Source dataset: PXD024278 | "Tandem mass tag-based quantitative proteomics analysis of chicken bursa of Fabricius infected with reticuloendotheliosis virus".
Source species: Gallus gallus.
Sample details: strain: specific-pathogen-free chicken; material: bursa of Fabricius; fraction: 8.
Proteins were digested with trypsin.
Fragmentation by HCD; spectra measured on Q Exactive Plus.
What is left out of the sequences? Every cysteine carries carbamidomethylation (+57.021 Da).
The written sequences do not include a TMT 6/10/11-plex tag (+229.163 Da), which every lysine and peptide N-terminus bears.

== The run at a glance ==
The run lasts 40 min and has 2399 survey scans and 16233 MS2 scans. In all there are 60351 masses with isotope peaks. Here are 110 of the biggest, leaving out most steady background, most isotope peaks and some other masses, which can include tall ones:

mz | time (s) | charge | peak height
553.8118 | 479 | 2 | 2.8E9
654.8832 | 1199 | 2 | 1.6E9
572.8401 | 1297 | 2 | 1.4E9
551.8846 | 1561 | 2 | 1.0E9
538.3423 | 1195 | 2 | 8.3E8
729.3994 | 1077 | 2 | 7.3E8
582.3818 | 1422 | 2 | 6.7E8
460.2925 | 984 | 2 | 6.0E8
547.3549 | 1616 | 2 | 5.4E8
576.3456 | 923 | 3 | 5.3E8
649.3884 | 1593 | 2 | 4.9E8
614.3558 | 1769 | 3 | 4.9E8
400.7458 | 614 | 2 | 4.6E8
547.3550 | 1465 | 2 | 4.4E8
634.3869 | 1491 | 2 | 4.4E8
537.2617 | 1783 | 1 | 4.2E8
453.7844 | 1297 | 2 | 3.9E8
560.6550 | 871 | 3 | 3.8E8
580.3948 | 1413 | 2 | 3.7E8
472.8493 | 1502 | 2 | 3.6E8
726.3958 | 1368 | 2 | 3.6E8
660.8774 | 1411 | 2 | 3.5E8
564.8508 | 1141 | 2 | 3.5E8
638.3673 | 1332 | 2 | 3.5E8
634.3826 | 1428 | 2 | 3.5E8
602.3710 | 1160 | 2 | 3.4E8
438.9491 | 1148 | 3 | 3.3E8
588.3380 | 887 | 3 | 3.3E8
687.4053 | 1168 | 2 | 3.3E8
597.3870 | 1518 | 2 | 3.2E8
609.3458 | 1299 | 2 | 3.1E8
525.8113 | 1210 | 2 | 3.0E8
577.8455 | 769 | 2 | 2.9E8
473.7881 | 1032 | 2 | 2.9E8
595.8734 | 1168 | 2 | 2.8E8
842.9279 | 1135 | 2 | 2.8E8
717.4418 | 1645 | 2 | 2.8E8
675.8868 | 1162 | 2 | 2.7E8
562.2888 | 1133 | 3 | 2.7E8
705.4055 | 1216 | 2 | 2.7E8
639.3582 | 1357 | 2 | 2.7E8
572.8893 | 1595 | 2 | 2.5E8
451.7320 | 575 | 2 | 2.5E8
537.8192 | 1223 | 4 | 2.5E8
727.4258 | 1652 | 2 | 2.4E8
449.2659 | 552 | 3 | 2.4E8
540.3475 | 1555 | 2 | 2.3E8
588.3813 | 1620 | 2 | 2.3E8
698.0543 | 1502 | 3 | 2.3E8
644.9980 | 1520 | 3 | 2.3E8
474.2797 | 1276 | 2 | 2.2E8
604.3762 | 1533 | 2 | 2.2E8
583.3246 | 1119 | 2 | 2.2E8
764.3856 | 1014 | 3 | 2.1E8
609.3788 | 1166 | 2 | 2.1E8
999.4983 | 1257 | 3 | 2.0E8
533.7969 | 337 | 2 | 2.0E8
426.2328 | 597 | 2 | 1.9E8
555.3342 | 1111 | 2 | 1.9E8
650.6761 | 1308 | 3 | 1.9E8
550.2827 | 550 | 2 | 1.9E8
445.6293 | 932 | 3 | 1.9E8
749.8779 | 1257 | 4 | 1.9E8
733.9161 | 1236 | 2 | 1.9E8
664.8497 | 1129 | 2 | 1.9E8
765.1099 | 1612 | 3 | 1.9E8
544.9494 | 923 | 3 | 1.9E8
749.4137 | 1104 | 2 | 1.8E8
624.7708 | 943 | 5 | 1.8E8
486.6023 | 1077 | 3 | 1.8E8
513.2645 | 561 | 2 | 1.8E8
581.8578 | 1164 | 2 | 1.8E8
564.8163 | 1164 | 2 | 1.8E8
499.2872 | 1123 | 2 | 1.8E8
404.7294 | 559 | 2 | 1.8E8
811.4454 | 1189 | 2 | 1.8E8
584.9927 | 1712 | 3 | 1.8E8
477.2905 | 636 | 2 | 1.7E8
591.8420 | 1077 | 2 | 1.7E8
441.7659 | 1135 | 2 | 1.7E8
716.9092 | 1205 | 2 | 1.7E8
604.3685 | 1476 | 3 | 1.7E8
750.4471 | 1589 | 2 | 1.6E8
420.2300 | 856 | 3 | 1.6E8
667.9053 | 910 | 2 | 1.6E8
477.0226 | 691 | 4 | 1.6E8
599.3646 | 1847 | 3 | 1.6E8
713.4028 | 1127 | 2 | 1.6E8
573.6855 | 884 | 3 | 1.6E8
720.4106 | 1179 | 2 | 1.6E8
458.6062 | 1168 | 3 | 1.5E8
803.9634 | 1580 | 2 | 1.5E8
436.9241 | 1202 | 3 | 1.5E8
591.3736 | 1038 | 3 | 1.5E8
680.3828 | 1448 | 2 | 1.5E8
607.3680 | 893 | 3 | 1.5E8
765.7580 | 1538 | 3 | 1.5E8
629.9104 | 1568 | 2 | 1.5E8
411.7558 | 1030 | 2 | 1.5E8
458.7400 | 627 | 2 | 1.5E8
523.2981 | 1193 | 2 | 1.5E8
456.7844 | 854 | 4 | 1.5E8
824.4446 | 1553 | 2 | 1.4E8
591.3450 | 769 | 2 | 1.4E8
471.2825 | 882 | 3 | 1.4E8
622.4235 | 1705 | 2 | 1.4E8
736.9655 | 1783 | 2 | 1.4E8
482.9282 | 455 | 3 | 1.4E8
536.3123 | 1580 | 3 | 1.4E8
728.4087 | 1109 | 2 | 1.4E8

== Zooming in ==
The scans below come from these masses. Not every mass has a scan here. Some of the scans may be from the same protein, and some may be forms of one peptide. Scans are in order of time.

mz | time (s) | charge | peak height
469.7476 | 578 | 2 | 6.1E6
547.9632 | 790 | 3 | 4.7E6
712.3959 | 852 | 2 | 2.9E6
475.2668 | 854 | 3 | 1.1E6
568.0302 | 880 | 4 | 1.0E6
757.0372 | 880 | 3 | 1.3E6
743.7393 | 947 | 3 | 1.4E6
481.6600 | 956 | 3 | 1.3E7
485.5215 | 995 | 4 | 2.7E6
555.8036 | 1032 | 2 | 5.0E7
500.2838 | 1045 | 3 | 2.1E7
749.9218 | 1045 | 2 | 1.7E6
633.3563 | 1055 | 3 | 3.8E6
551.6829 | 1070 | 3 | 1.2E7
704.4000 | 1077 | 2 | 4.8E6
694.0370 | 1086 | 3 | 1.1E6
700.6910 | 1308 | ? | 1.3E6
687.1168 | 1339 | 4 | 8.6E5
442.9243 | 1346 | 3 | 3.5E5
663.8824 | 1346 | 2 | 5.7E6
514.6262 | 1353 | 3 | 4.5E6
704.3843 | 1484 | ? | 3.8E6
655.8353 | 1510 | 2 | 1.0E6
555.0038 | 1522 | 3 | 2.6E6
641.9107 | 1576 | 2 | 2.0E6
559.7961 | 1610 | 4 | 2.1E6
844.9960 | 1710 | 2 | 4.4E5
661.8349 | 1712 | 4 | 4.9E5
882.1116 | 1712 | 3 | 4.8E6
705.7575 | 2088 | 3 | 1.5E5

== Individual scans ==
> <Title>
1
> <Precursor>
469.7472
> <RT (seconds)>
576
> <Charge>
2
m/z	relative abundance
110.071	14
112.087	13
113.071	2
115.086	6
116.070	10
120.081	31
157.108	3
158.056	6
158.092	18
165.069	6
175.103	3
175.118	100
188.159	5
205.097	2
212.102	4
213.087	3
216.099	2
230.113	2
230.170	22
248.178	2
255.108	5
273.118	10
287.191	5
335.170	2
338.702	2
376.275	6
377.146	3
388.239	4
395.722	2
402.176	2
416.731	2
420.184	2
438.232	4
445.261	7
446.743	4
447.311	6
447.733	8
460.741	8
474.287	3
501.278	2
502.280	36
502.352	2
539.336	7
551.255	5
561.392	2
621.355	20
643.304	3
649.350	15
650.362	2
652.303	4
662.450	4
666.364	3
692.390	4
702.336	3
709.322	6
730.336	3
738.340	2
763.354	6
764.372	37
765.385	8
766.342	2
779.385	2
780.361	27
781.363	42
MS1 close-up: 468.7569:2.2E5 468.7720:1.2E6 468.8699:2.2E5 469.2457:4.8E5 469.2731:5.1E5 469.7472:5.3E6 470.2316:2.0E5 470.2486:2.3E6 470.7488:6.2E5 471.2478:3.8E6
Marked peaks: 175.12 [y1] | 551.26 [y5] | 652.30 [y6] | 287.19 [b1] | 388.24 [b2] | 445.26 [b3] | 502.28 [b4] | 649.35 [b5] | 764.37 [b6] | 157.11 [y1-H2O] | 158.09 [y1-NH3] | 273.12 [y2-NH3] | 420.18 [y3-NH3] | 474.29 [a4] | 621.36 [a5] | 460.74 [parent-H2O^2] | 205.10 [internal-GF] | 216.10 [internal-TGG] | 377.15 [internal-GGFD] | 112.09 [immonium R-NH3] | 120.08 [immonium F] | 230.17 [whole tag]
Rank 1: GTGGFDR
Confidence: near certain
Alternatives: none close

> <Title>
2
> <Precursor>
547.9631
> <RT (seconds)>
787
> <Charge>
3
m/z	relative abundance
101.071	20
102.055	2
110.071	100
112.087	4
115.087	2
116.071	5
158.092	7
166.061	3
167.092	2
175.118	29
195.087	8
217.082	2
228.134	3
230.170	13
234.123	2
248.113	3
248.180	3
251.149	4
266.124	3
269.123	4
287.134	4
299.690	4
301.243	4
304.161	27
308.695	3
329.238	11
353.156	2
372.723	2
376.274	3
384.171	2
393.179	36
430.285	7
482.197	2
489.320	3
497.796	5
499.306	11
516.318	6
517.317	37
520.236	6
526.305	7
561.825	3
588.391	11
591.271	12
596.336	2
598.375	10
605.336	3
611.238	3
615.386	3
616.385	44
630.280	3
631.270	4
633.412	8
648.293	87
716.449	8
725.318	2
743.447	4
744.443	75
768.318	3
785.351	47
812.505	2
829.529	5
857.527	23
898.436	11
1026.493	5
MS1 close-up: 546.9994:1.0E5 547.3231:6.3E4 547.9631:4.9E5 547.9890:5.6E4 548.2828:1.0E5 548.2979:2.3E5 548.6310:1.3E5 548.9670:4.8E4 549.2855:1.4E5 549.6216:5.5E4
Marked peaks: 175.12 [y1] | 304.16 [y2] | 520.24 [y4] | 591.27 [y5] | 648.29 [y6] | 785.35 [y7] | 393.18 [y7^2] | 898.44 [y8] | 1026.49 [y9] | 329.24 [b1] | 430.29 [b2] | 517.32 [b3] | 616.39 [b4] | 744.44 [b5] | 857.53 [b6] | 497.80 [b7^2] | 526.31 [b8^2] | 561.83 [b9^2] | 605.34 [b10^2] | 158.09 [y1-NH3] | 287.13 [y2-NH3] | 630.28 [y6-H2O] | 631.27 [y6-NH3] | 768.32 [y7-NH3] | 384.17 [y7-H2O^2] | 499.31 [b3-H2O] | 598.38 [b4-H2O] | 596.34 [b10-H2O^2] | 301.24 [a1] | 489.32 [a3] | 588.39 [a4] | 716.45 [a5] | 829.53 [a6] | 167.09 [internal-HG-CO] | 195.09 [internal-HG] | 217.08 [internal-SE] | 228.13 [internal-VQ] | 251.15 [internal-IH] | 266.12 [internal-HGA] | 353.16 [internal-HGAS] | 101.07 [immonium Q] | 102.06 [immonium E] | 110.07 [immonium H] | 112.09 [immonium R-NH3] | 230.17 [whole tag]
Rank 1: VTSVQIHGASEER
Confidence: near certain
Alternatives: none close

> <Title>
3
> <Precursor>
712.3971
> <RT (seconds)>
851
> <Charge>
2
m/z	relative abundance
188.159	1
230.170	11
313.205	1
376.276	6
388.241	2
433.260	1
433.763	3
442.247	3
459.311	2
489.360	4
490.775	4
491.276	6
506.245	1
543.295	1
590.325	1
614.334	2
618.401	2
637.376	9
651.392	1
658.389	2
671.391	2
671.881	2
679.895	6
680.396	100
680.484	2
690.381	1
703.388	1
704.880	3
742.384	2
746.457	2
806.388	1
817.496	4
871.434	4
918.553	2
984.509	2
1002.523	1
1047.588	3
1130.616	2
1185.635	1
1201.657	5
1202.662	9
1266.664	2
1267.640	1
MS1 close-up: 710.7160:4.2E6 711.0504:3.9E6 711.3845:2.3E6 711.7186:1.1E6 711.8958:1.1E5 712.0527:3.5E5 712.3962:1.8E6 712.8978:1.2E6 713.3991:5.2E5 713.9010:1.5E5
Marked peaks: 376.28 [y1] | 489.36 [y2] | 618.40 [y3] | 746.46 [y4] | 817.50 [y5] | 918.55 [y6] | 1047.59 [y7] | 506.25 [b2] | 806.39 [b5] | 442.25 [b2-CH4SO] | 543.30 [b3-CH4SO] | 614.33 [b4-CH4SO] | 871.43 [b6-CH4SO] | 680.40 [parent-CH4SO^2] | 703.39 [parent-H2O^2] | 230.17 [whole tag]
Rank 1: M[+15.9949]ETAQELK
Confidence: very likely
Alternatives: none close

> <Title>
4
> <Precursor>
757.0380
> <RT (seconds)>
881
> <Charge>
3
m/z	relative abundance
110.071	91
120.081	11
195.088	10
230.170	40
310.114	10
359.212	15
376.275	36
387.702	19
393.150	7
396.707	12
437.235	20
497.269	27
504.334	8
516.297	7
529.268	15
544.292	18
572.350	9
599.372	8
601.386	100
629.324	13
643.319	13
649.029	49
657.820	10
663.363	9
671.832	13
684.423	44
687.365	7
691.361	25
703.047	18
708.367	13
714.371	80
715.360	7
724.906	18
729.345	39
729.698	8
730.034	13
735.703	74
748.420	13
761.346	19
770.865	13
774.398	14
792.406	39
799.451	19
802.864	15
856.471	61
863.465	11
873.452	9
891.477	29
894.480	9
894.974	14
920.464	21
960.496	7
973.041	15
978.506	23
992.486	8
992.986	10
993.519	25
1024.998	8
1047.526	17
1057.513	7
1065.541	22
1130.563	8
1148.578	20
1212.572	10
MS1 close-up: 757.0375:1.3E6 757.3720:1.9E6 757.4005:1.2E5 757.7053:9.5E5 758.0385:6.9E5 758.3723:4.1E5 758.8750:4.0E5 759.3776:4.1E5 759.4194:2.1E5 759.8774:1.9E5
Marked peaks: 376.28 [y1] | 504.33 [y2] | 601.39 [y3] | 748.42 [y4] | 920.46 [y6] | 529.27 [y7^2] | 359.21 [b1] | 544.29 [b3] | 691.36 [b4] | 792.41 [b5] | 891.48 [b6] | 978.51 [b7] | 1065.54 [b8] | 1212.57 [b9] | 761.35 [b12^2] | 684.42 [y4-CH4SO] | 799.45 [y5-CH4SO] | 856.47 [y6-CH4SO] | 497.27 [y7-CH4SO^2] | 774.40 [b5-H2O] | 960.50 [b7-H2O] | 1047.53 [b8-H2O] | 1148.58 [b9-CH4SO] | 516.30 [a3] | 663.36 [a4] | 735.70 [parent-CH4SO^3] | 195.09 [internal-HG] | 310.11 [internal-HGD] | 110.07 [immonium H] | 120.08 [immonium F] | 230.17 [whole tag]
Rank 1: EANFTVSSM[+15.9949]HGDM[+15.9949]PQK
Confidence: near certain
Alternatives: none close

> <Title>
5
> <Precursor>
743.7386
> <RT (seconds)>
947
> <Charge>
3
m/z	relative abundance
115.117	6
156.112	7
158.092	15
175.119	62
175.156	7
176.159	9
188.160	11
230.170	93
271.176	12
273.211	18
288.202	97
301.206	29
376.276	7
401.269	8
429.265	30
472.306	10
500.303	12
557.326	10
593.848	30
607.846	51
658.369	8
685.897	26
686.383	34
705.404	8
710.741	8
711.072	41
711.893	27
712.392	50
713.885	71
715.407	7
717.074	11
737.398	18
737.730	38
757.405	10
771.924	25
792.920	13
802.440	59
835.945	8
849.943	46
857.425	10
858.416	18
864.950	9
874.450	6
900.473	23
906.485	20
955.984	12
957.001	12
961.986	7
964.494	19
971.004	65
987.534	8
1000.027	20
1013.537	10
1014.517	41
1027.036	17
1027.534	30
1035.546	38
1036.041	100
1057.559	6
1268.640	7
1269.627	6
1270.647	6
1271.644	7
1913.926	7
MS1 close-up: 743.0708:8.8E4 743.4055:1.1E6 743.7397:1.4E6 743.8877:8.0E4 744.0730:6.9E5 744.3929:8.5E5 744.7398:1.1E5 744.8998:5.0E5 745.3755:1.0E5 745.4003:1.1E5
Marked peaks: 175.12 [y1] | 288.20 [y2] | 715.41 [y6] | 802.44 [y7] | 1014.52 [y9] | 771.92 [y12^2] | 864.95 [y14^2] | 900.47 [y15^2] | 964.49 [y16^2] | 301.21 [b1] | 429.27 [b2] | 500.30 [b3] | 557.33 [b4] | 857.43 [b7] | 607.85 [b8^2] | 713.89 [b10^2] | 757.41 [b11^2] | 792.92 [b12^2] | 849.94 [b13^2] | 906.49 [b14^2] | 971.00 [b15^2] | 158.09 [y1-NH3] | 271.18 [y2-NH3] | 955.98 [y16-NH3^2] | 273.21 [a1] | 401.27 [a2] | 472.31 [a3] | 737.40 [parent-H2O^3] | 737.73 [parent-NH3^3] | 658.37 [internal-EGNK] | 230.17 [whole tag]
Rank 1: AQAGEGNKPN[+0.9840]SANLELR via the M+1 peak
Confidence: very likely
Alternatives: none close

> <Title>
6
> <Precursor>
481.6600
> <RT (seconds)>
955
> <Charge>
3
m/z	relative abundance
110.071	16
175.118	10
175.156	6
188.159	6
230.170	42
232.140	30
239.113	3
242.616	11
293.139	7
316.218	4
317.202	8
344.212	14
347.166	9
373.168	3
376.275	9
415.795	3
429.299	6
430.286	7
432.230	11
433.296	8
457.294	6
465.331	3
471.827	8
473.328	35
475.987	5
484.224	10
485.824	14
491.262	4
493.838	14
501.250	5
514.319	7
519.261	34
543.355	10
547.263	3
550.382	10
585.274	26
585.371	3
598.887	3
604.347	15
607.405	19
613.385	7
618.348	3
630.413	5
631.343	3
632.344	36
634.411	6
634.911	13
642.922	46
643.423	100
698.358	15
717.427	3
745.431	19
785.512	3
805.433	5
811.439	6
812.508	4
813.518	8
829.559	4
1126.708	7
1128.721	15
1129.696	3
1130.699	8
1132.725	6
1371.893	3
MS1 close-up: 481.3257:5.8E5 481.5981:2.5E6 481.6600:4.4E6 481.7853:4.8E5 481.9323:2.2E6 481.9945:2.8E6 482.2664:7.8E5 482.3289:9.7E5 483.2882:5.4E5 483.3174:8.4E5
Marked peaks: 376.28 [y1] | 473.33 [y2] | 415.80 [y3^2] | 465.33 [y4^2] | 493.84 [y5^2] | 550.38 [y6^2] | 344.21 [b1] | 457.29 [b2] | 514.32 [b3] | 613.39 [b4] | 485.82 [b5^2] | 316.22 [a1] | 429.30 [a2] | 475.99 [parent-NH3^3] | 230.17 [whole tag]
Rank 1: NLGVKPK
Confidence: near certain
Alternatives: none close
Further peaks fit a co-eluting peptide: SDSILLTHDGR, charge 3, m/z 481.60; its peaks: 175.12 [y1] | 232.14 [y2] | 347.17 [y3] | 432.23 [b2] | 484.22 [y4] | 519.26 [b3] | 585.27 [y5] | 632.34 [b4] | 698.36 [y6] | 745.43 [b5] | 811.44 [y7]

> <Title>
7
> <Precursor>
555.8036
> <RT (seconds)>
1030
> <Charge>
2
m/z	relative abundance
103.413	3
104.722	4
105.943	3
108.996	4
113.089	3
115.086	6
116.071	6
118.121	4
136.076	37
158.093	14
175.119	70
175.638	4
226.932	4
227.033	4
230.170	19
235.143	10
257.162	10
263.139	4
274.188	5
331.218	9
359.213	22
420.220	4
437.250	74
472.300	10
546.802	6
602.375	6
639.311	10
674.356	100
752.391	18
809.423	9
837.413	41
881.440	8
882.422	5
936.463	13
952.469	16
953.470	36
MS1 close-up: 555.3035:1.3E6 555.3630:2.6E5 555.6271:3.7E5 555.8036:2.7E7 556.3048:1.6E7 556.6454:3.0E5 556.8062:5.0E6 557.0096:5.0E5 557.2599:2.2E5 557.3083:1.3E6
Marked peaks: 175.12 [y1] | 274.19 [y2] | 437.25 [y3] | 639.31 [y5] | 752.39 [y6] | 359.21 [b1] | 472.30 [b2] | 674.36 [b4] | 837.41 [b5] | 158.09 [y1-NH3] | 257.16 [y2-NH3] | 420.22 [y3-NH3] | 331.22 [a1] | 809.42 [a5] | 546.80 [parent-H2O^2] | 235.14 [internal-YV-CO] | 263.14 [internal-YV] | 136.08 [immonium Y] | 230.17 [whole tag]
Rank 1: EISDYVR
Confidence: very likely
Alternatives: none close

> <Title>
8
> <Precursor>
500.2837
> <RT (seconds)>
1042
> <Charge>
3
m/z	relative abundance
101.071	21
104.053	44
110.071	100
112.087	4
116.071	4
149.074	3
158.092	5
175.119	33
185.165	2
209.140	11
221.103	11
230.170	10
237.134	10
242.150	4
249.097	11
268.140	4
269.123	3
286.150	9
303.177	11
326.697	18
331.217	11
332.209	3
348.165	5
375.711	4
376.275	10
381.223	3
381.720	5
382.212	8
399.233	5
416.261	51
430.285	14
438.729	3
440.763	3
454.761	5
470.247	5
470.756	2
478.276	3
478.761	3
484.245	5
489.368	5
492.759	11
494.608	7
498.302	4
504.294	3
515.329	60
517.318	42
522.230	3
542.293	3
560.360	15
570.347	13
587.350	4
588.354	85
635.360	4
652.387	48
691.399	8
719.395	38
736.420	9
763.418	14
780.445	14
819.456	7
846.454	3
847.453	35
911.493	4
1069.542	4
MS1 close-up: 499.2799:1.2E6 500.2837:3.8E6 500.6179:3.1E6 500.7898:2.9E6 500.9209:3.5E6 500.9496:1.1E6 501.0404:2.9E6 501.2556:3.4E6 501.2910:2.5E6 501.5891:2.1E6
Marked peaks: 175.12 [y1] | 303.18 [y2] | 416.26 [y3] | 515.33 [y4] | 652.39 [y5] | 326.70 [y5^2] | 780.45 [y6] | 911.49 [y7] | 331.22 [b1] | 430.29 [b2] | 517.32 [b3] | 588.35 [b4] | 719.40 [b5] | 847.45 [b6] | 492.76 [b7^2] | 542.29 [b8^2] | 158.09 [y1-NH3] | 286.15 [y2-NH3] | 399.23 [y3-NH3] | 498.30 [y4-NH3] | 635.36 [y5-NH3] | 763.42 [y6-NH3] | 382.21 [y6-NH3^2] | 570.35 [b4-H2O] | 484.25 [b7-NH3^2] | 560.36 [a4] | 691.40 [a5] | 819.46 [a6] | 494.61 [parent-NH3^3] | 209.14 [internal-HV-CO] | 237.13 [internal-HV] | 242.15 [internal-LQ] | 478.28 [internal-QHVL] | 101.07 [immonium Q] | 104.05 [immonium M] | 110.07 [immonium H] | 112.09 [immonium R-NH3] | 230.17 [whole tag]
Rank 1: TVSAMQHVLQR
Confidence: near certain
Alternatives: none close

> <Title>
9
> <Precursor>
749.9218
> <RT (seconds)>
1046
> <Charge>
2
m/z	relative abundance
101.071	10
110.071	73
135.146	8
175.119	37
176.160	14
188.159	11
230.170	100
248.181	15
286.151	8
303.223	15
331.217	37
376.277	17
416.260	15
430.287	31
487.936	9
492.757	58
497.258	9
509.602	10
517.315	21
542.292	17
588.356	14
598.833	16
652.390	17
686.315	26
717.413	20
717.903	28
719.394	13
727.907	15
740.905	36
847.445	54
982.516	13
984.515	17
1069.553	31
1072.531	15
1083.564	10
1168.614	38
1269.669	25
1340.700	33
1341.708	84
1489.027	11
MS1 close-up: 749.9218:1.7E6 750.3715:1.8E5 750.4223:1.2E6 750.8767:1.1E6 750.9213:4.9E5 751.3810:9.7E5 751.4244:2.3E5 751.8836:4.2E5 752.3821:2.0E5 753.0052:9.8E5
Same neutral mass as scan 8, at another charge and at about the same time. Shared peaks include scan 8's b4, b5, b6, b7^2, b8^2, y1, y3 and y5.
Marked peaks: 175.12 [y1] | 416.26 [y3] | 652.39 [y5] | 982.52 [y8] | 1069.55 [y9] | 1168.61 [y10] | 331.22 [b1] | 430.29 [b2] | 517.32 [b3] | 588.36 [b4] | 719.39 [b5] | 847.45 [b6] | 984.52 [b7] | 492.76 [b7^2] | 1083.56 [b8] | 542.29 [b8^2] | 598.83 [b9^2] | 286.15 [y2-NH3] | 303.22 [a1] | 740.91 [parent-H2O^2] | 101.07 [immonium Q] | 110.07 [immonium H] | 230.17 [whole tag]
Rank 1: TVSAMQHVLQR
Confidence: near certain
Alternatives: none close

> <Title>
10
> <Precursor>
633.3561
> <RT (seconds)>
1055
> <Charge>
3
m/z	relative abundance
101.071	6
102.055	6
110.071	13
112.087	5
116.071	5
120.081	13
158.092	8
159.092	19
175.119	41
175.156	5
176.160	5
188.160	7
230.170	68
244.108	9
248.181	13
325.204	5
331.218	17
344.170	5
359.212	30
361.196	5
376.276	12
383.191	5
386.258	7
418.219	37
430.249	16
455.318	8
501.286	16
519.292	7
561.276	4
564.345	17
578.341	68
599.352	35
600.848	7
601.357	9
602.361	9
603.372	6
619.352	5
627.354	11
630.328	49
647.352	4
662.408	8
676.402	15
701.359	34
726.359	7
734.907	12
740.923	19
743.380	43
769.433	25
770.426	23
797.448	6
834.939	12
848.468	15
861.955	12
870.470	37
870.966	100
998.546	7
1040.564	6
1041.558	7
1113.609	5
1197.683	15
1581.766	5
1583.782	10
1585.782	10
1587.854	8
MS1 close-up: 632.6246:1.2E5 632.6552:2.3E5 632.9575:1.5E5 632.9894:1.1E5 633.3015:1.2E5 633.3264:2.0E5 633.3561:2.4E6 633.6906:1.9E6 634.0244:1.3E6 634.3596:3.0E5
Marked peaks: 175.12 [y1] | 361.20 [y2] | 418.22 [y3] | 743.38 [y6] | 1197.68 [y8] | 599.35 [y8^2] | 734.91 [y11^2] | 770.43 [y12^2] | 359.21 [b1] | 430.25 [b2] | 501.29 [b3] | 630.33 [b4] | 701.36 [b5] | 578.34 [b7^2] | 676.40 [b9^2] | 740.92 [b10^2] | 769.43 [b11^2] | 158.09 [y1-NH3] | 344.17 [y2-NH3] | 726.36 [y6-NH3] | 331.22 [a1] | 627.35 [parent-H2O^3] | 244.11 [internal-GW] | 383.19 [internal-PVEG] | 455.32 [internal-PK] | 102.06 [immonium E] | 112.09 [immonium R-NH3] | 159.09 [immonium W] | 230.17 [whole tag]
Rank 1: EAAEAPKPVEGWR
Confidence: near certain
Alternatives: none close

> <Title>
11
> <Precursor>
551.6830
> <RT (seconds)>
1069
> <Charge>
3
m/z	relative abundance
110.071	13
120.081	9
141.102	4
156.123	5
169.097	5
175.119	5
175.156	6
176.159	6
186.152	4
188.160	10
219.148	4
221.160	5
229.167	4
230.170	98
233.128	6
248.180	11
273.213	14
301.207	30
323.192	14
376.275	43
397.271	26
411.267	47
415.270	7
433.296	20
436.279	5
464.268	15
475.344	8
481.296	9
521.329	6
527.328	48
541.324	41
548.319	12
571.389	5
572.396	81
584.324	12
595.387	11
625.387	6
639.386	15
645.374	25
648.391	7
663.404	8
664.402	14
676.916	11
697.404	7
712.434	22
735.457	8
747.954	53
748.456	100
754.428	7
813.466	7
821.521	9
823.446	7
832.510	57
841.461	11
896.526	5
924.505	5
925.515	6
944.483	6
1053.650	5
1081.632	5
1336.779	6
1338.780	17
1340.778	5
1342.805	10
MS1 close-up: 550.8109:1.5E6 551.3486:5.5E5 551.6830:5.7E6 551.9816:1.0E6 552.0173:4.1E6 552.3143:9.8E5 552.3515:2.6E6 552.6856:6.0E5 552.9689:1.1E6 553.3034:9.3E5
Marked peaks: 376.28 [y1] | 475.34 [y2] | 572.40 [y3] | 735.46 [y4] | 832.51 [y5] | 595.39 [y6^2] | 676.92 [y7^2] | 301.21 [b1] | 464.27 [b2] | 821.52 [b3] | 411.27 [b3^2] | 1081.63 [b5] | 541.32 [b5^2] | 639.39 [b7^2] | 273.21 [a1] | 436.28 [a2] | 1053.65 [a5] | 230.17 [whole tag]
Rank 1: AYKPYPVK
Confidence: near certain
Alternatives: none close

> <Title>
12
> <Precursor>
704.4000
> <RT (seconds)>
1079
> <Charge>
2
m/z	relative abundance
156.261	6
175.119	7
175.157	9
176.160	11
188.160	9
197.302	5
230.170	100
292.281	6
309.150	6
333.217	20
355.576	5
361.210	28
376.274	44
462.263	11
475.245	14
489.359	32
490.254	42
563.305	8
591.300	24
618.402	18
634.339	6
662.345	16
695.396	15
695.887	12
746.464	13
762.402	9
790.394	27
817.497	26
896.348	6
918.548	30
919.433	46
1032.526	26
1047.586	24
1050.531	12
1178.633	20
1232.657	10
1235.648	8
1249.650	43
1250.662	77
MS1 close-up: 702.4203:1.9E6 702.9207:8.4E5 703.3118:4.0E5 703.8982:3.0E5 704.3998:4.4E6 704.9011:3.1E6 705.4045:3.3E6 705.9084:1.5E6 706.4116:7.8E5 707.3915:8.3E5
Relative to scan 3, this peptide measures about 15.99 Da lighter. Shared peaks include that scan's y1, y2, y3, y4, y5, y6 and y7. Moved by the same mass: scan 3's b2 to 490.25, b5 to 790.39.
Marked peaks: 376.27 [y1] | 489.36 [y2] | 618.40 [y3] | 746.46 [y4] | 817.50 [y5] | 918.55 [y6] | 1047.59 [y7] | 361.21 [b1] | 490.25 [b2] | 591.30 [b3] | 662.35 [b4] | 790.39 [b5] | 919.43 [b6] | 1032.53 [b7] | 333.22 [a1] | 462.26 [a2] | 563.31 [a3] | 634.34 [a4] | 762.40 [a5] | 695.40 [parent-H2O^2] | 695.89 [parent-NH3^2] | 230.17 [whole tag]
Rank 1: METAQELK
Confidence: near certain
Alternatives: none close

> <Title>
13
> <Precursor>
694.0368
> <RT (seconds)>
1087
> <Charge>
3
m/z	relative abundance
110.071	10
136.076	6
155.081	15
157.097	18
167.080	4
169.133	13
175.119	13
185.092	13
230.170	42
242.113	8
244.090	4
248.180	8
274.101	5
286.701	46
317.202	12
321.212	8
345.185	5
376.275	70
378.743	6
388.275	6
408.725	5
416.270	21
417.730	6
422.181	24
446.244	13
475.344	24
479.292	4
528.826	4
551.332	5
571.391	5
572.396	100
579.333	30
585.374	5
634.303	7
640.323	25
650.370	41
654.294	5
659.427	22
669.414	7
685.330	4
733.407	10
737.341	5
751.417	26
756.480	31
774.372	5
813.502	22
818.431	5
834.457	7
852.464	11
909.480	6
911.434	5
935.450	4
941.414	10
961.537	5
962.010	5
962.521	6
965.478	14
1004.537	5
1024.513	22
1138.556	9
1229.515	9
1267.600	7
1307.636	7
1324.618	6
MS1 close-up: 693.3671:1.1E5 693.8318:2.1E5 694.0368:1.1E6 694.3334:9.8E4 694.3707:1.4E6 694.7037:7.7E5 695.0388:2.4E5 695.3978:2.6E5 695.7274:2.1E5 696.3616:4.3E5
Marked peaks: 376.28 [y1] | 475.34 [y2] | 572.40 [y3] | 286.70 [y3^2] | 659.43 [y4] | 756.48 [y5] | 378.74 [y5^2] | 813.50 [y6] | 317.20 [b1] | 416.27 [b2] | 579.33 [b3] | 650.37 [b4] | 751.42 [b5] | 852.46 [b6] | 909.48 [b7] | 1024.51 [b8] | 1138.56 [b9] | 1267.60 [b10] | 1324.62 [b11] | 321.21 [y4-H2O^2] | 733.41 [b5-H2O] | 834.46 [b6-H2O] | 388.28 [a2] | 551.33 [a3] | 155.08 [internal-GP] | 157.10 [internal-PS-CO] | 167.08 [internal-PS-H2O] | 185.09 [internal-PS] | 242.11 [internal-GPS] | 244.09 [internal-NE] | 274.10 [internal-TGD] | 136.08 [immonium Y] | 230.17 [whole tag]
Rank 1: SVYATTGDNEGPSPVK
Confidence: near certain
Alternatives: none close

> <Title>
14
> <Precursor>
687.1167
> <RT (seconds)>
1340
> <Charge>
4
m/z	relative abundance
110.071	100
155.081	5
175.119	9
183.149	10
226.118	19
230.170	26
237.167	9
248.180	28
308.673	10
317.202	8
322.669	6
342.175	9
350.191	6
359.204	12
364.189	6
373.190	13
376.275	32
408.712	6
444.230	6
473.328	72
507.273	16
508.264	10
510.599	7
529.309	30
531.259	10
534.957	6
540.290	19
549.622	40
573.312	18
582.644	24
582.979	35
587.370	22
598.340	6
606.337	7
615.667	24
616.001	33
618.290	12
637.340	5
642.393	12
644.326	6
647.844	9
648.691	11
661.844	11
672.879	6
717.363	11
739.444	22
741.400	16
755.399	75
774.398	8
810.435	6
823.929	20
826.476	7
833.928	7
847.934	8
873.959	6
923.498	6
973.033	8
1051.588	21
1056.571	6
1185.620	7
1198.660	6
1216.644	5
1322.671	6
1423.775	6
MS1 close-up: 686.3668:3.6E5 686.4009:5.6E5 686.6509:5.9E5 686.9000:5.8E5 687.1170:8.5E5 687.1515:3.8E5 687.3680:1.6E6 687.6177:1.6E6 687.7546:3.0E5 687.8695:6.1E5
Marked peaks: 175.12 [y1] | 359.20 [y3] | 529.31 [y5] | 642.39 [y6] | 739.44 [y7] | 826.48 [y8] | 1051.59 [y11] | 1198.66 [y12] | 1423.78 [y14] | 507.27 [b2] | 644.33 [b3] | 322.67 [b3^2] | 373.19 [b4^2] | 408.71 [b5^2] | 444.23 [b6^2] | 508.26 [b7^2] | 1185.62 [b9] | 1322.67 [b10] | 661.84 [b10^2] | 774.40 [b12^2] | 847.93 [b13^2] | 342.18 [y3-NH3] | 364.19 [b4-H2O^2] | 226.12 [internal-PGA] | 110.07 [immonium H] | 230.17 [whole tag]
Rank 1: NYHTAAQLGHPQFPGASPIGLPSR
Confidence: near certain
Alternatives: none close

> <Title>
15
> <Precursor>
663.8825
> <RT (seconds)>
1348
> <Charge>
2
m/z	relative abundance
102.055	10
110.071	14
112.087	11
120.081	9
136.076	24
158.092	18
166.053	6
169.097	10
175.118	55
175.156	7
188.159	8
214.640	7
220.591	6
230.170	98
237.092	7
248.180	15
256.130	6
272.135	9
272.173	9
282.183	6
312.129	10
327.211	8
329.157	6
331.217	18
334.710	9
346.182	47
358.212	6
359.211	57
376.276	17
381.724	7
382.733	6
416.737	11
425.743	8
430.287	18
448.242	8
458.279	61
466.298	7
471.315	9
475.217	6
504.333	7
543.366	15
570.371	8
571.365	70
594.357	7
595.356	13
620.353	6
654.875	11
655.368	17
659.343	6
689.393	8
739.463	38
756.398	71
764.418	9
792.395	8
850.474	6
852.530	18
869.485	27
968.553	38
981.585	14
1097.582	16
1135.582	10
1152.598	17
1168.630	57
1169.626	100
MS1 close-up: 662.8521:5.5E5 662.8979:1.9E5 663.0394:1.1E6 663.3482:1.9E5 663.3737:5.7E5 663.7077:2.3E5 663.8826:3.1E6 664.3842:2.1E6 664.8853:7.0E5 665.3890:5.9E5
Marked peaks: 175.12 [y1] | 346.18 [y3] | 475.22 [y4] | 659.34 [y6] | 756.40 [y7] | 869.49 [y8] | 968.55 [y9] | 359.21 [b1] | 458.28 [b2] | 571.37 [b3] | 739.46 [b5] | 852.53 [b6] | 981.59 [b7] | 158.09 [y1-NH3] | 272.14 [y2-NH3] | 329.16 [y3-NH3] | 331.22 [a1] | 430.29 [a2] | 543.37 [a3] | 654.88 [parent-H2O^2] | 655.37 [parent-NH3^2] | 169.10 [internal-PA] | 282.18 [internal-LPA] | 102.06 [immonium E] | 112.09 [immonium R-NH3] | 230.17 [whole tag]
Rank 1: EVLPALEGNR
Confidence: near certain
Alternatives: none close

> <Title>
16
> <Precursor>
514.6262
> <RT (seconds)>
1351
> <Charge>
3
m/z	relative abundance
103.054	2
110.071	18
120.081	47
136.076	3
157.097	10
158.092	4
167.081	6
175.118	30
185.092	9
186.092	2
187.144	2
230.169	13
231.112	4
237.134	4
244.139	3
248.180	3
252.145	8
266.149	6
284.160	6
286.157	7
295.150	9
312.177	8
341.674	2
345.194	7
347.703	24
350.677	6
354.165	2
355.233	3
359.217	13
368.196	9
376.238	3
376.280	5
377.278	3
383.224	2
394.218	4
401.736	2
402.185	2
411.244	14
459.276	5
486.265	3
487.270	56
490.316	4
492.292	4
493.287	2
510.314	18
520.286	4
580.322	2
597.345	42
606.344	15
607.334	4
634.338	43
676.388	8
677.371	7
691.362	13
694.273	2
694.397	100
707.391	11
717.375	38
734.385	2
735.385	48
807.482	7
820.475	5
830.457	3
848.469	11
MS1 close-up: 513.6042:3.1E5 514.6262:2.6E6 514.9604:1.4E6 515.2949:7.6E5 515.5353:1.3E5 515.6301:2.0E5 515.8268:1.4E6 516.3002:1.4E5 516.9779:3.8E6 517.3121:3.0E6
Marked peaks: 175.12 [y1] | 312.18 [y2] | 411.24 [y3] | 510.31 [y4] | 597.35 [y5] | 694.40 [y6] | 347.70 [y6^2] | 807.48 [y7] | 487.27 [b2] | 634.34 [b3] | 735.39 [b4] | 848.47 [b5] | 158.09 [y1-NH3] | 295.15 [y2-NH3] | 394.22 [y3-NH3] | 493.29 [y4-NH3] | 580.32 [y5-NH3] | 676.39 [y6-H2O] | 677.37 [y6-NH3] | 717.38 [b4-H2O] | 830.46 [b5-H2O] | 459.28 [a2] | 606.34 [a3] | 707.39 [a4] | 820.48 [a5] | 157.10 [internal-PS-CO] | 167.08 [internal-PS-H2O] | 185.09 [internal-PS] | 237.13 [internal-VH] | 266.15 [internal-PSV-H2O] | 284.16 [internal-PSV] | 520.29 [internal-PSVVH] | 110.07 [immonium H] | 120.08 [immonium F] | 230.17 [whole tag]
Rank 1: EQFTLPSVVHR
Confidence: near certain
Alternatives: none close

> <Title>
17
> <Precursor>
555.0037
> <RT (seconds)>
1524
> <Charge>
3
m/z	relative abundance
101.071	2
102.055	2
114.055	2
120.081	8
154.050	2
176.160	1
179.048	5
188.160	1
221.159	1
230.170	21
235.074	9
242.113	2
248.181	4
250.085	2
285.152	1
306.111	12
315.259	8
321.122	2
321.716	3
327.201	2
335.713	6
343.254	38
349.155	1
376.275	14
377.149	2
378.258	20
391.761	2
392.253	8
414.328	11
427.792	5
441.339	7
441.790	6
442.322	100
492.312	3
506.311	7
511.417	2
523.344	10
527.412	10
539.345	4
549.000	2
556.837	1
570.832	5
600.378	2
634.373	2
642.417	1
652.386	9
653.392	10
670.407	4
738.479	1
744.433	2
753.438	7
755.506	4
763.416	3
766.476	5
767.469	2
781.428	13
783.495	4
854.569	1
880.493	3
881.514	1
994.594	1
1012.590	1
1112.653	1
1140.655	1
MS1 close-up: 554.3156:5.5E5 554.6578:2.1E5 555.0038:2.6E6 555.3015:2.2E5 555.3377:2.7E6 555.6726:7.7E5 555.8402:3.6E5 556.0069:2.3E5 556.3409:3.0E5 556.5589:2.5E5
Marked peaks: 376.28 [y1] | 523.34 [y2] | 652.39 [y3] | 781.43 [y4] | 880.49 [y5] | 335.71 [b4^2] | 783.50 [b5] | 392.25 [b5^2] | 441.79 [b6^2] | 506.31 [b7^2] | 1140.66 [b8] | 570.83 [b8^2] | 634.37 [y3-H2O] | 763.42 [y4-H2O] | 539.35 [b3-NH3] | 653.39 [b4-NH3] | 327.20 [b4-NH3^2] | 766.48 [b5-NH3] | 994.59 [b7-NH3] | 755.51 [a5] | 1112.65 [a8] | 549.00 [parent-H2O^3] | 102.06 [immonium E] | 120.08 [immonium F] | 230.17 [whole tag]
Rank 1: RLGNLVEEFK
Confidence: near certain
Alternatives: none close

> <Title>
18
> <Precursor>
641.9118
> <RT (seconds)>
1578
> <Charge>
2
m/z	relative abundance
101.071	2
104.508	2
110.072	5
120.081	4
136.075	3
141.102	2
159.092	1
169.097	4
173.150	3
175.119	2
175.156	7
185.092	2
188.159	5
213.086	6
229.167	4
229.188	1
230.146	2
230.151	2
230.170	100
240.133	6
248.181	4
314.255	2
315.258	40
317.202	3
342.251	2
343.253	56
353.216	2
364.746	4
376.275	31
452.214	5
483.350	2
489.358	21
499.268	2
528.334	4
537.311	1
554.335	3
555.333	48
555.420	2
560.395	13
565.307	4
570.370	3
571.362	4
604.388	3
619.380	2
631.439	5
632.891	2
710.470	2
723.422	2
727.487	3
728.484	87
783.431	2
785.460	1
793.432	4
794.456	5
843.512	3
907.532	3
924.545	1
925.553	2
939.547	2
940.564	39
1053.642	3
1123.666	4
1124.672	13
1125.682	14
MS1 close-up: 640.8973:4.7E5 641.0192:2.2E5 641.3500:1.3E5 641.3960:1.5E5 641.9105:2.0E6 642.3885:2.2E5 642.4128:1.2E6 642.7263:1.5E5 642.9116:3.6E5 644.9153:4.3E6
Marked peaks: 376.28 [y1] | 489.36 [y2] | 560.40 [y3] | 631.44 [y4] | 728.48 [y5] | 364.75 [y5^2] | 843.51 [y6] | 940.56 [y7] | 343.25 [b1] | 555.33 [b3] | 723.42 [b5] | 794.46 [b6] | 315.26 [a1] | 141.10 [internal-PA-CO] | 169.10 [internal-PA] | 185.09 [internal-PD-CO] | 213.09 [internal-PD] | 240.13 [internal-PAA] | 353.22 [internal-PAAL] | 452.21 [internal-PDPAA] | 230.17 [whole tag]
Rank 1: LPDPAALK
Confidence: near certain
Alternatives: none close

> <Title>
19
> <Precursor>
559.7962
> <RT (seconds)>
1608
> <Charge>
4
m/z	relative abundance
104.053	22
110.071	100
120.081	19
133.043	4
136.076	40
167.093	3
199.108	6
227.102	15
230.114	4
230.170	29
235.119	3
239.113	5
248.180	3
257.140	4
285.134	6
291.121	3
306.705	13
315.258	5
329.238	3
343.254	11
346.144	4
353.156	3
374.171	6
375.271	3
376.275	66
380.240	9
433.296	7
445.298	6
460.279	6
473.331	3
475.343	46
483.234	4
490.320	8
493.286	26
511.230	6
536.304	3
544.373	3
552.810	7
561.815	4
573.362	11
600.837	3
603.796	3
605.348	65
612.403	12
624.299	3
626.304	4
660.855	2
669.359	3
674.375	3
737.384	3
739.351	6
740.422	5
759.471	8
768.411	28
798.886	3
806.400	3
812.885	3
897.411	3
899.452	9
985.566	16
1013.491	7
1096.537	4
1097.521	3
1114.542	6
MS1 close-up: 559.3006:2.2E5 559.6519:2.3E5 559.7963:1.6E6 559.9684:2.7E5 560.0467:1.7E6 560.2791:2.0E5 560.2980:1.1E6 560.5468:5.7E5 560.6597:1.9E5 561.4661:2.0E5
Marked peaks: 376.28 [y1] | 475.34 [y2] | 612.40 [y3] | 306.71 [y3^2] | 759.47 [y4] | 380.24 [y4^2] | 985.57 [y6] | 493.29 [y6^2] | 561.82 [y7^2] | 669.36 [y9^2] | 343.25 [b1] | 490.32 [b2] | 605.35 [b3] | 768.41 [b4] | 899.45 [b5] | 1013.49 [b6] | 1114.54 [b7] | 626.30 [b8^2] | 739.35 [b10^2] | 812.89 [b11^2] | 552.81 [y7-H2O^2] | 1096.54 [b7-H2O] | 1097.52 [b7-NH3] | 315.26 [a1] | 199.11 [internal-PE-CO] | 227.10 [internal-PE] | 235.12 [internal-HP] | 239.11 [internal-TH] | 257.14 [internal-FH-CO] | 285.13 [internal-FH] | 353.16 [internal-NTH] | 374.17 [internal-PEF] | 511.23 [internal-HPEF] | 104.05 [immonium M] | 110.07 [immonium H] | 120.08 [immonium F] | 136.08 [immonium Y] | 230.17 [whole tag]
Rank 1: LFDYMNTHPEFHVK
Confidence: near certain
Alternatives: none close

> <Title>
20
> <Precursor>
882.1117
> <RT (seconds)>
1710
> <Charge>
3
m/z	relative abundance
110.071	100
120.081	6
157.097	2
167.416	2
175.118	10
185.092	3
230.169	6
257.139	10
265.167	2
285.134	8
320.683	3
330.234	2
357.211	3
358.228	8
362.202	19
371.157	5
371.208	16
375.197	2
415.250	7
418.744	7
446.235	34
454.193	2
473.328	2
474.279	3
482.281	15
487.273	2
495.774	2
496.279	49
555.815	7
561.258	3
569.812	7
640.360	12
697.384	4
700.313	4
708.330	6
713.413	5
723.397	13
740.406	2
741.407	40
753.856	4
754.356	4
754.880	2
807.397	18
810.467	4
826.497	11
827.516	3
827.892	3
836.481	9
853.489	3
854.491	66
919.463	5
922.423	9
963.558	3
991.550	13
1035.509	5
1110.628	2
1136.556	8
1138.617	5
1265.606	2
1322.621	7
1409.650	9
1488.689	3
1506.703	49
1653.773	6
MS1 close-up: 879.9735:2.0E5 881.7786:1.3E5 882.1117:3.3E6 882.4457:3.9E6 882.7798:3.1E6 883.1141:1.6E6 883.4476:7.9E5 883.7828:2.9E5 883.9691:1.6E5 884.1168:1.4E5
Marked peaks: 175.12 [y1] | 375.20 [y3] | 446.24 [y4] | 561.26 [y5] | 708.33 [y6] | 807.40 [y7] | 922.42 [y8] | 1035.51 [y9] | 1136.56 [y10] | 1265.61 [y11] | 1322.62 [y12] | 1409.65 [y13] | 1506.70 [y14] | 753.86 [y14^2] | 1653.77 [y15] | 358.23 [b1] | 415.25 [b2] | 640.36 [b4] | 741.41 [b5] | 854.49 [b6] | 991.55 [b7] | 496.28 [b7^2] | 1138.62 [b8] | 569.81 [b8^2] | 754.88 [b12^2] | 919.46 [b15^2] | 1488.69 [y14-H2O] | 723.40 [b5-H2O] | 836.48 [b6-H2O] | 487.27 [b7-H2O^2] | 330.23 [a1] | 713.41 [a5] | 826.50 [a6] | 963.56 [a7] | 1110.63 [a8] | 157.10 [internal-PS-CO] | 185.09 [internal-PS] | 257.14 [internal-HF-CO] | 285.13 [internal-HF] | 371.16 [internal-PSGE] | 110.07 [immonium H] | 120.08 [immonium F] | 230.17 [whole tag] | 754.36 [y14^2 iso1]
Rank 1: QGPQTIHFPSGETLDVFDAAER
Confidence: near certain
Alternatives: none close

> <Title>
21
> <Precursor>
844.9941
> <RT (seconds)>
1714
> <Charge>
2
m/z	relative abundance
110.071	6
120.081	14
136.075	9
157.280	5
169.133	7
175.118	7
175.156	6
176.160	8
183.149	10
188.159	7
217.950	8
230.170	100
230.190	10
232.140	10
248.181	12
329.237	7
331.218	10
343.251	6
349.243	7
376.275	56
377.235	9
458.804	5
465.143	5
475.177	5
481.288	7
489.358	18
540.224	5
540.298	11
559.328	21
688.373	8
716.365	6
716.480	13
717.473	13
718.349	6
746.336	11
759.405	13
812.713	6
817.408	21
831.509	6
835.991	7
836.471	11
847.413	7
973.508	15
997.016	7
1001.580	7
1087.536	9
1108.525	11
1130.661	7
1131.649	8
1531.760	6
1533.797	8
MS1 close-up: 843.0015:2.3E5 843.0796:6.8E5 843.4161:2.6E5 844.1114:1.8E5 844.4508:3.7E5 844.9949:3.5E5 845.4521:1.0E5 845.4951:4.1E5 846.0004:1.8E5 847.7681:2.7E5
Marked peaks: 376.28 [y1] | 489.36 [y2] | 716.48 [y4] | 831.51 [y5] | 1130.66 [y8] | 331.22 [b1] | 559.33 [b3] | 688.37 [b4] | 759.41 [b5] | 973.51 [b7] | 1087.54 [b8] | 835.99 [parent-H2O^2] | 836.47 [parent-NH3^2] | 230.17 [whole tag]
Rank 1: TLDEAVN[+0.9840]NIIK
Confidence: near certain
Alternatives: none close

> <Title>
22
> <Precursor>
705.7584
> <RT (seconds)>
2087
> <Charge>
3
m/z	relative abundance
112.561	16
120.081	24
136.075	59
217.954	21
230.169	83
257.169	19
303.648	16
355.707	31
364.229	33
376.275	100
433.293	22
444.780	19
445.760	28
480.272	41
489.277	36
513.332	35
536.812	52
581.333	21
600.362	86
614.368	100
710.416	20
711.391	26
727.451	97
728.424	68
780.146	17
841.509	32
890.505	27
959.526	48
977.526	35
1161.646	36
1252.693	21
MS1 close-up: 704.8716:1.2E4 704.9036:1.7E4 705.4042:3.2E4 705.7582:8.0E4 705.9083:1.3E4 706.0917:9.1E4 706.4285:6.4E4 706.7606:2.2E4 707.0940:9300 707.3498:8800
Marked peaks: 376.28 [y1] | 513.33 [y2] | 257.17 [y2^2] | 600.36 [y3] | 728.42 [y4] | 841.51 [y5] | 614.37 [b4] | 727.45 [b5] | 890.51 [b6] | 710.42 [y4-H2O] | 711.39 [y4-NH3] | 355.71 [y4-H2O^2] | 959.53 [b7-H2O] | 136.08 [immonium Y] | 230.17 [whole tag]
Rank 1: AAEILYSLALIQSHK
Confidence: near certain
Alternatives: none close

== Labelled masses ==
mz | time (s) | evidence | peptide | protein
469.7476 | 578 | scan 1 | GTGGFDR | Spen family transcriptional repressor (A0A8V0YYC6)
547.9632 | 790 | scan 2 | VTSVQIHGASEER | Spen family transcriptional repressor (A0A8V0YYC6)
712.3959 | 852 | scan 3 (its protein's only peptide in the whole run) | M[+15.9949]ETAQELK | NUP58 (rests on one peptide)
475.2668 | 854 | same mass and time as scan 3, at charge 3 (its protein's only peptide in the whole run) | M[+15.9949]ETAQELK | NUP58 (rests on one peptide)
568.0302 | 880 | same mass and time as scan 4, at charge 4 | EANFTVSSM[+15.9949]HGDM[+15.9949]PQK | EIF4A3
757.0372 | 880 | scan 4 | EANFTVSSM[+15.9949]HGDM[+15.9949]PQK | EIF4A3
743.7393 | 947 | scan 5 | AQAGEGNKPN[+0.9840]SANLELR via the M+1 peak | PDXK
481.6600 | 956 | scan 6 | NLGVKPK | MAN2A1
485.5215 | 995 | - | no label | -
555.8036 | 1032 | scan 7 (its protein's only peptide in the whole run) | EISDYVR | DKC1 (rests on one peptide)
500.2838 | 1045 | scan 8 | TVSAMQHVLQR | PDXK
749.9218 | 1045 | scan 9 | TVSAMQHVLQR | PDXK
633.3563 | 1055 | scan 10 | EAAEAPKPVEGWR | Spen family transcriptional repressor (A0A8V0YYC6)
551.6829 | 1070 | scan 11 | AYKPYPVK | XRCC6
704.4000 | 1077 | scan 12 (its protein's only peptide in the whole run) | METAQELK | NUP58 (rests on one peptide)
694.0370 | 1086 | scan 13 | SVYATTGDNEGPSPVK | Spen family transcriptional repressor (A0A8V0YYC6)
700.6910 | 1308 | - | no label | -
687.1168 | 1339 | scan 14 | NYHTAAQLGHPQFPGASPIGLPSR | Spen family transcriptional repressor (A0A8V0YYC6)
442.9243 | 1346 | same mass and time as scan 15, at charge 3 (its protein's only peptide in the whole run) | EVLPALEGNR | Prefoldin subunit 2 (A0A8V1AAC8) (rests on one peptide)
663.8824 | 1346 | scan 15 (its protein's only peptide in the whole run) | EVLPALEGNR | Prefoldin subunit 2 (A0A8V1AAC8) (rests on one peptide)
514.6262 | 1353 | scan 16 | EQFTLPSVVHR | Spen family transcriptional repressor (A0A8V0YYC6)
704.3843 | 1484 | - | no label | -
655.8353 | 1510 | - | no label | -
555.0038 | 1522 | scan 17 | RLGNLVEEFK | XRCC6
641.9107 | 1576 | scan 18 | LPDPAALK | Spen family transcriptional repressor (A0A8V0YYC6)
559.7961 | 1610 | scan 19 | LFDYMNTHPEFHVK | MAN2A1
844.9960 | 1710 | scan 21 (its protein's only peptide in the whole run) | TLDEAVN[+0.9840]NIIK | COPG2 (rests on one peptide)
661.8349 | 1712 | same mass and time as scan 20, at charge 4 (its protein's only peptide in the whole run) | QGPQTIHFPSGETLDVFDAAER | ACO1 (rests on one peptide)
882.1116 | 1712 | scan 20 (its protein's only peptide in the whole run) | QGPQTIHFPSGETLDVFDAAER | ACO1 (rests on one peptide)
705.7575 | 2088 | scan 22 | AAEILYSLALIQSHK | MAN2A1

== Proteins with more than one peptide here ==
- Scans 1, 2, 10, 13, 14, 16 and 18: 7 peptides of Spen family transcriptional repressor (A0A8V0YYC6). These scans cover residues 155-161, 207-217, 365-377, 1923-1938, 2001-2013, 2877-2884 and 3227-3250 of its 3289 residues.
- Scans 5, 8 and 9: 2 peptides of Pyridoxal kinase (PDXK, A0A8V0YBU4). These scans cover residues 261-271 and 278-294 of its 314 residues.
- Scans 6, 19 and 22: 3 peptides of Alpha-mannosidase (MAN2A1, A0A8V0Y7C8). These scans cover residues 279-285, 447-460 and 529-543 of its 1153 residues.
- Scans 11 and 17: 2 peptides of X-ray repair cross-complementing protein 5 (XRCC6, O93257). These scans cover residues 302-309 and 539-548 of its 632 residues.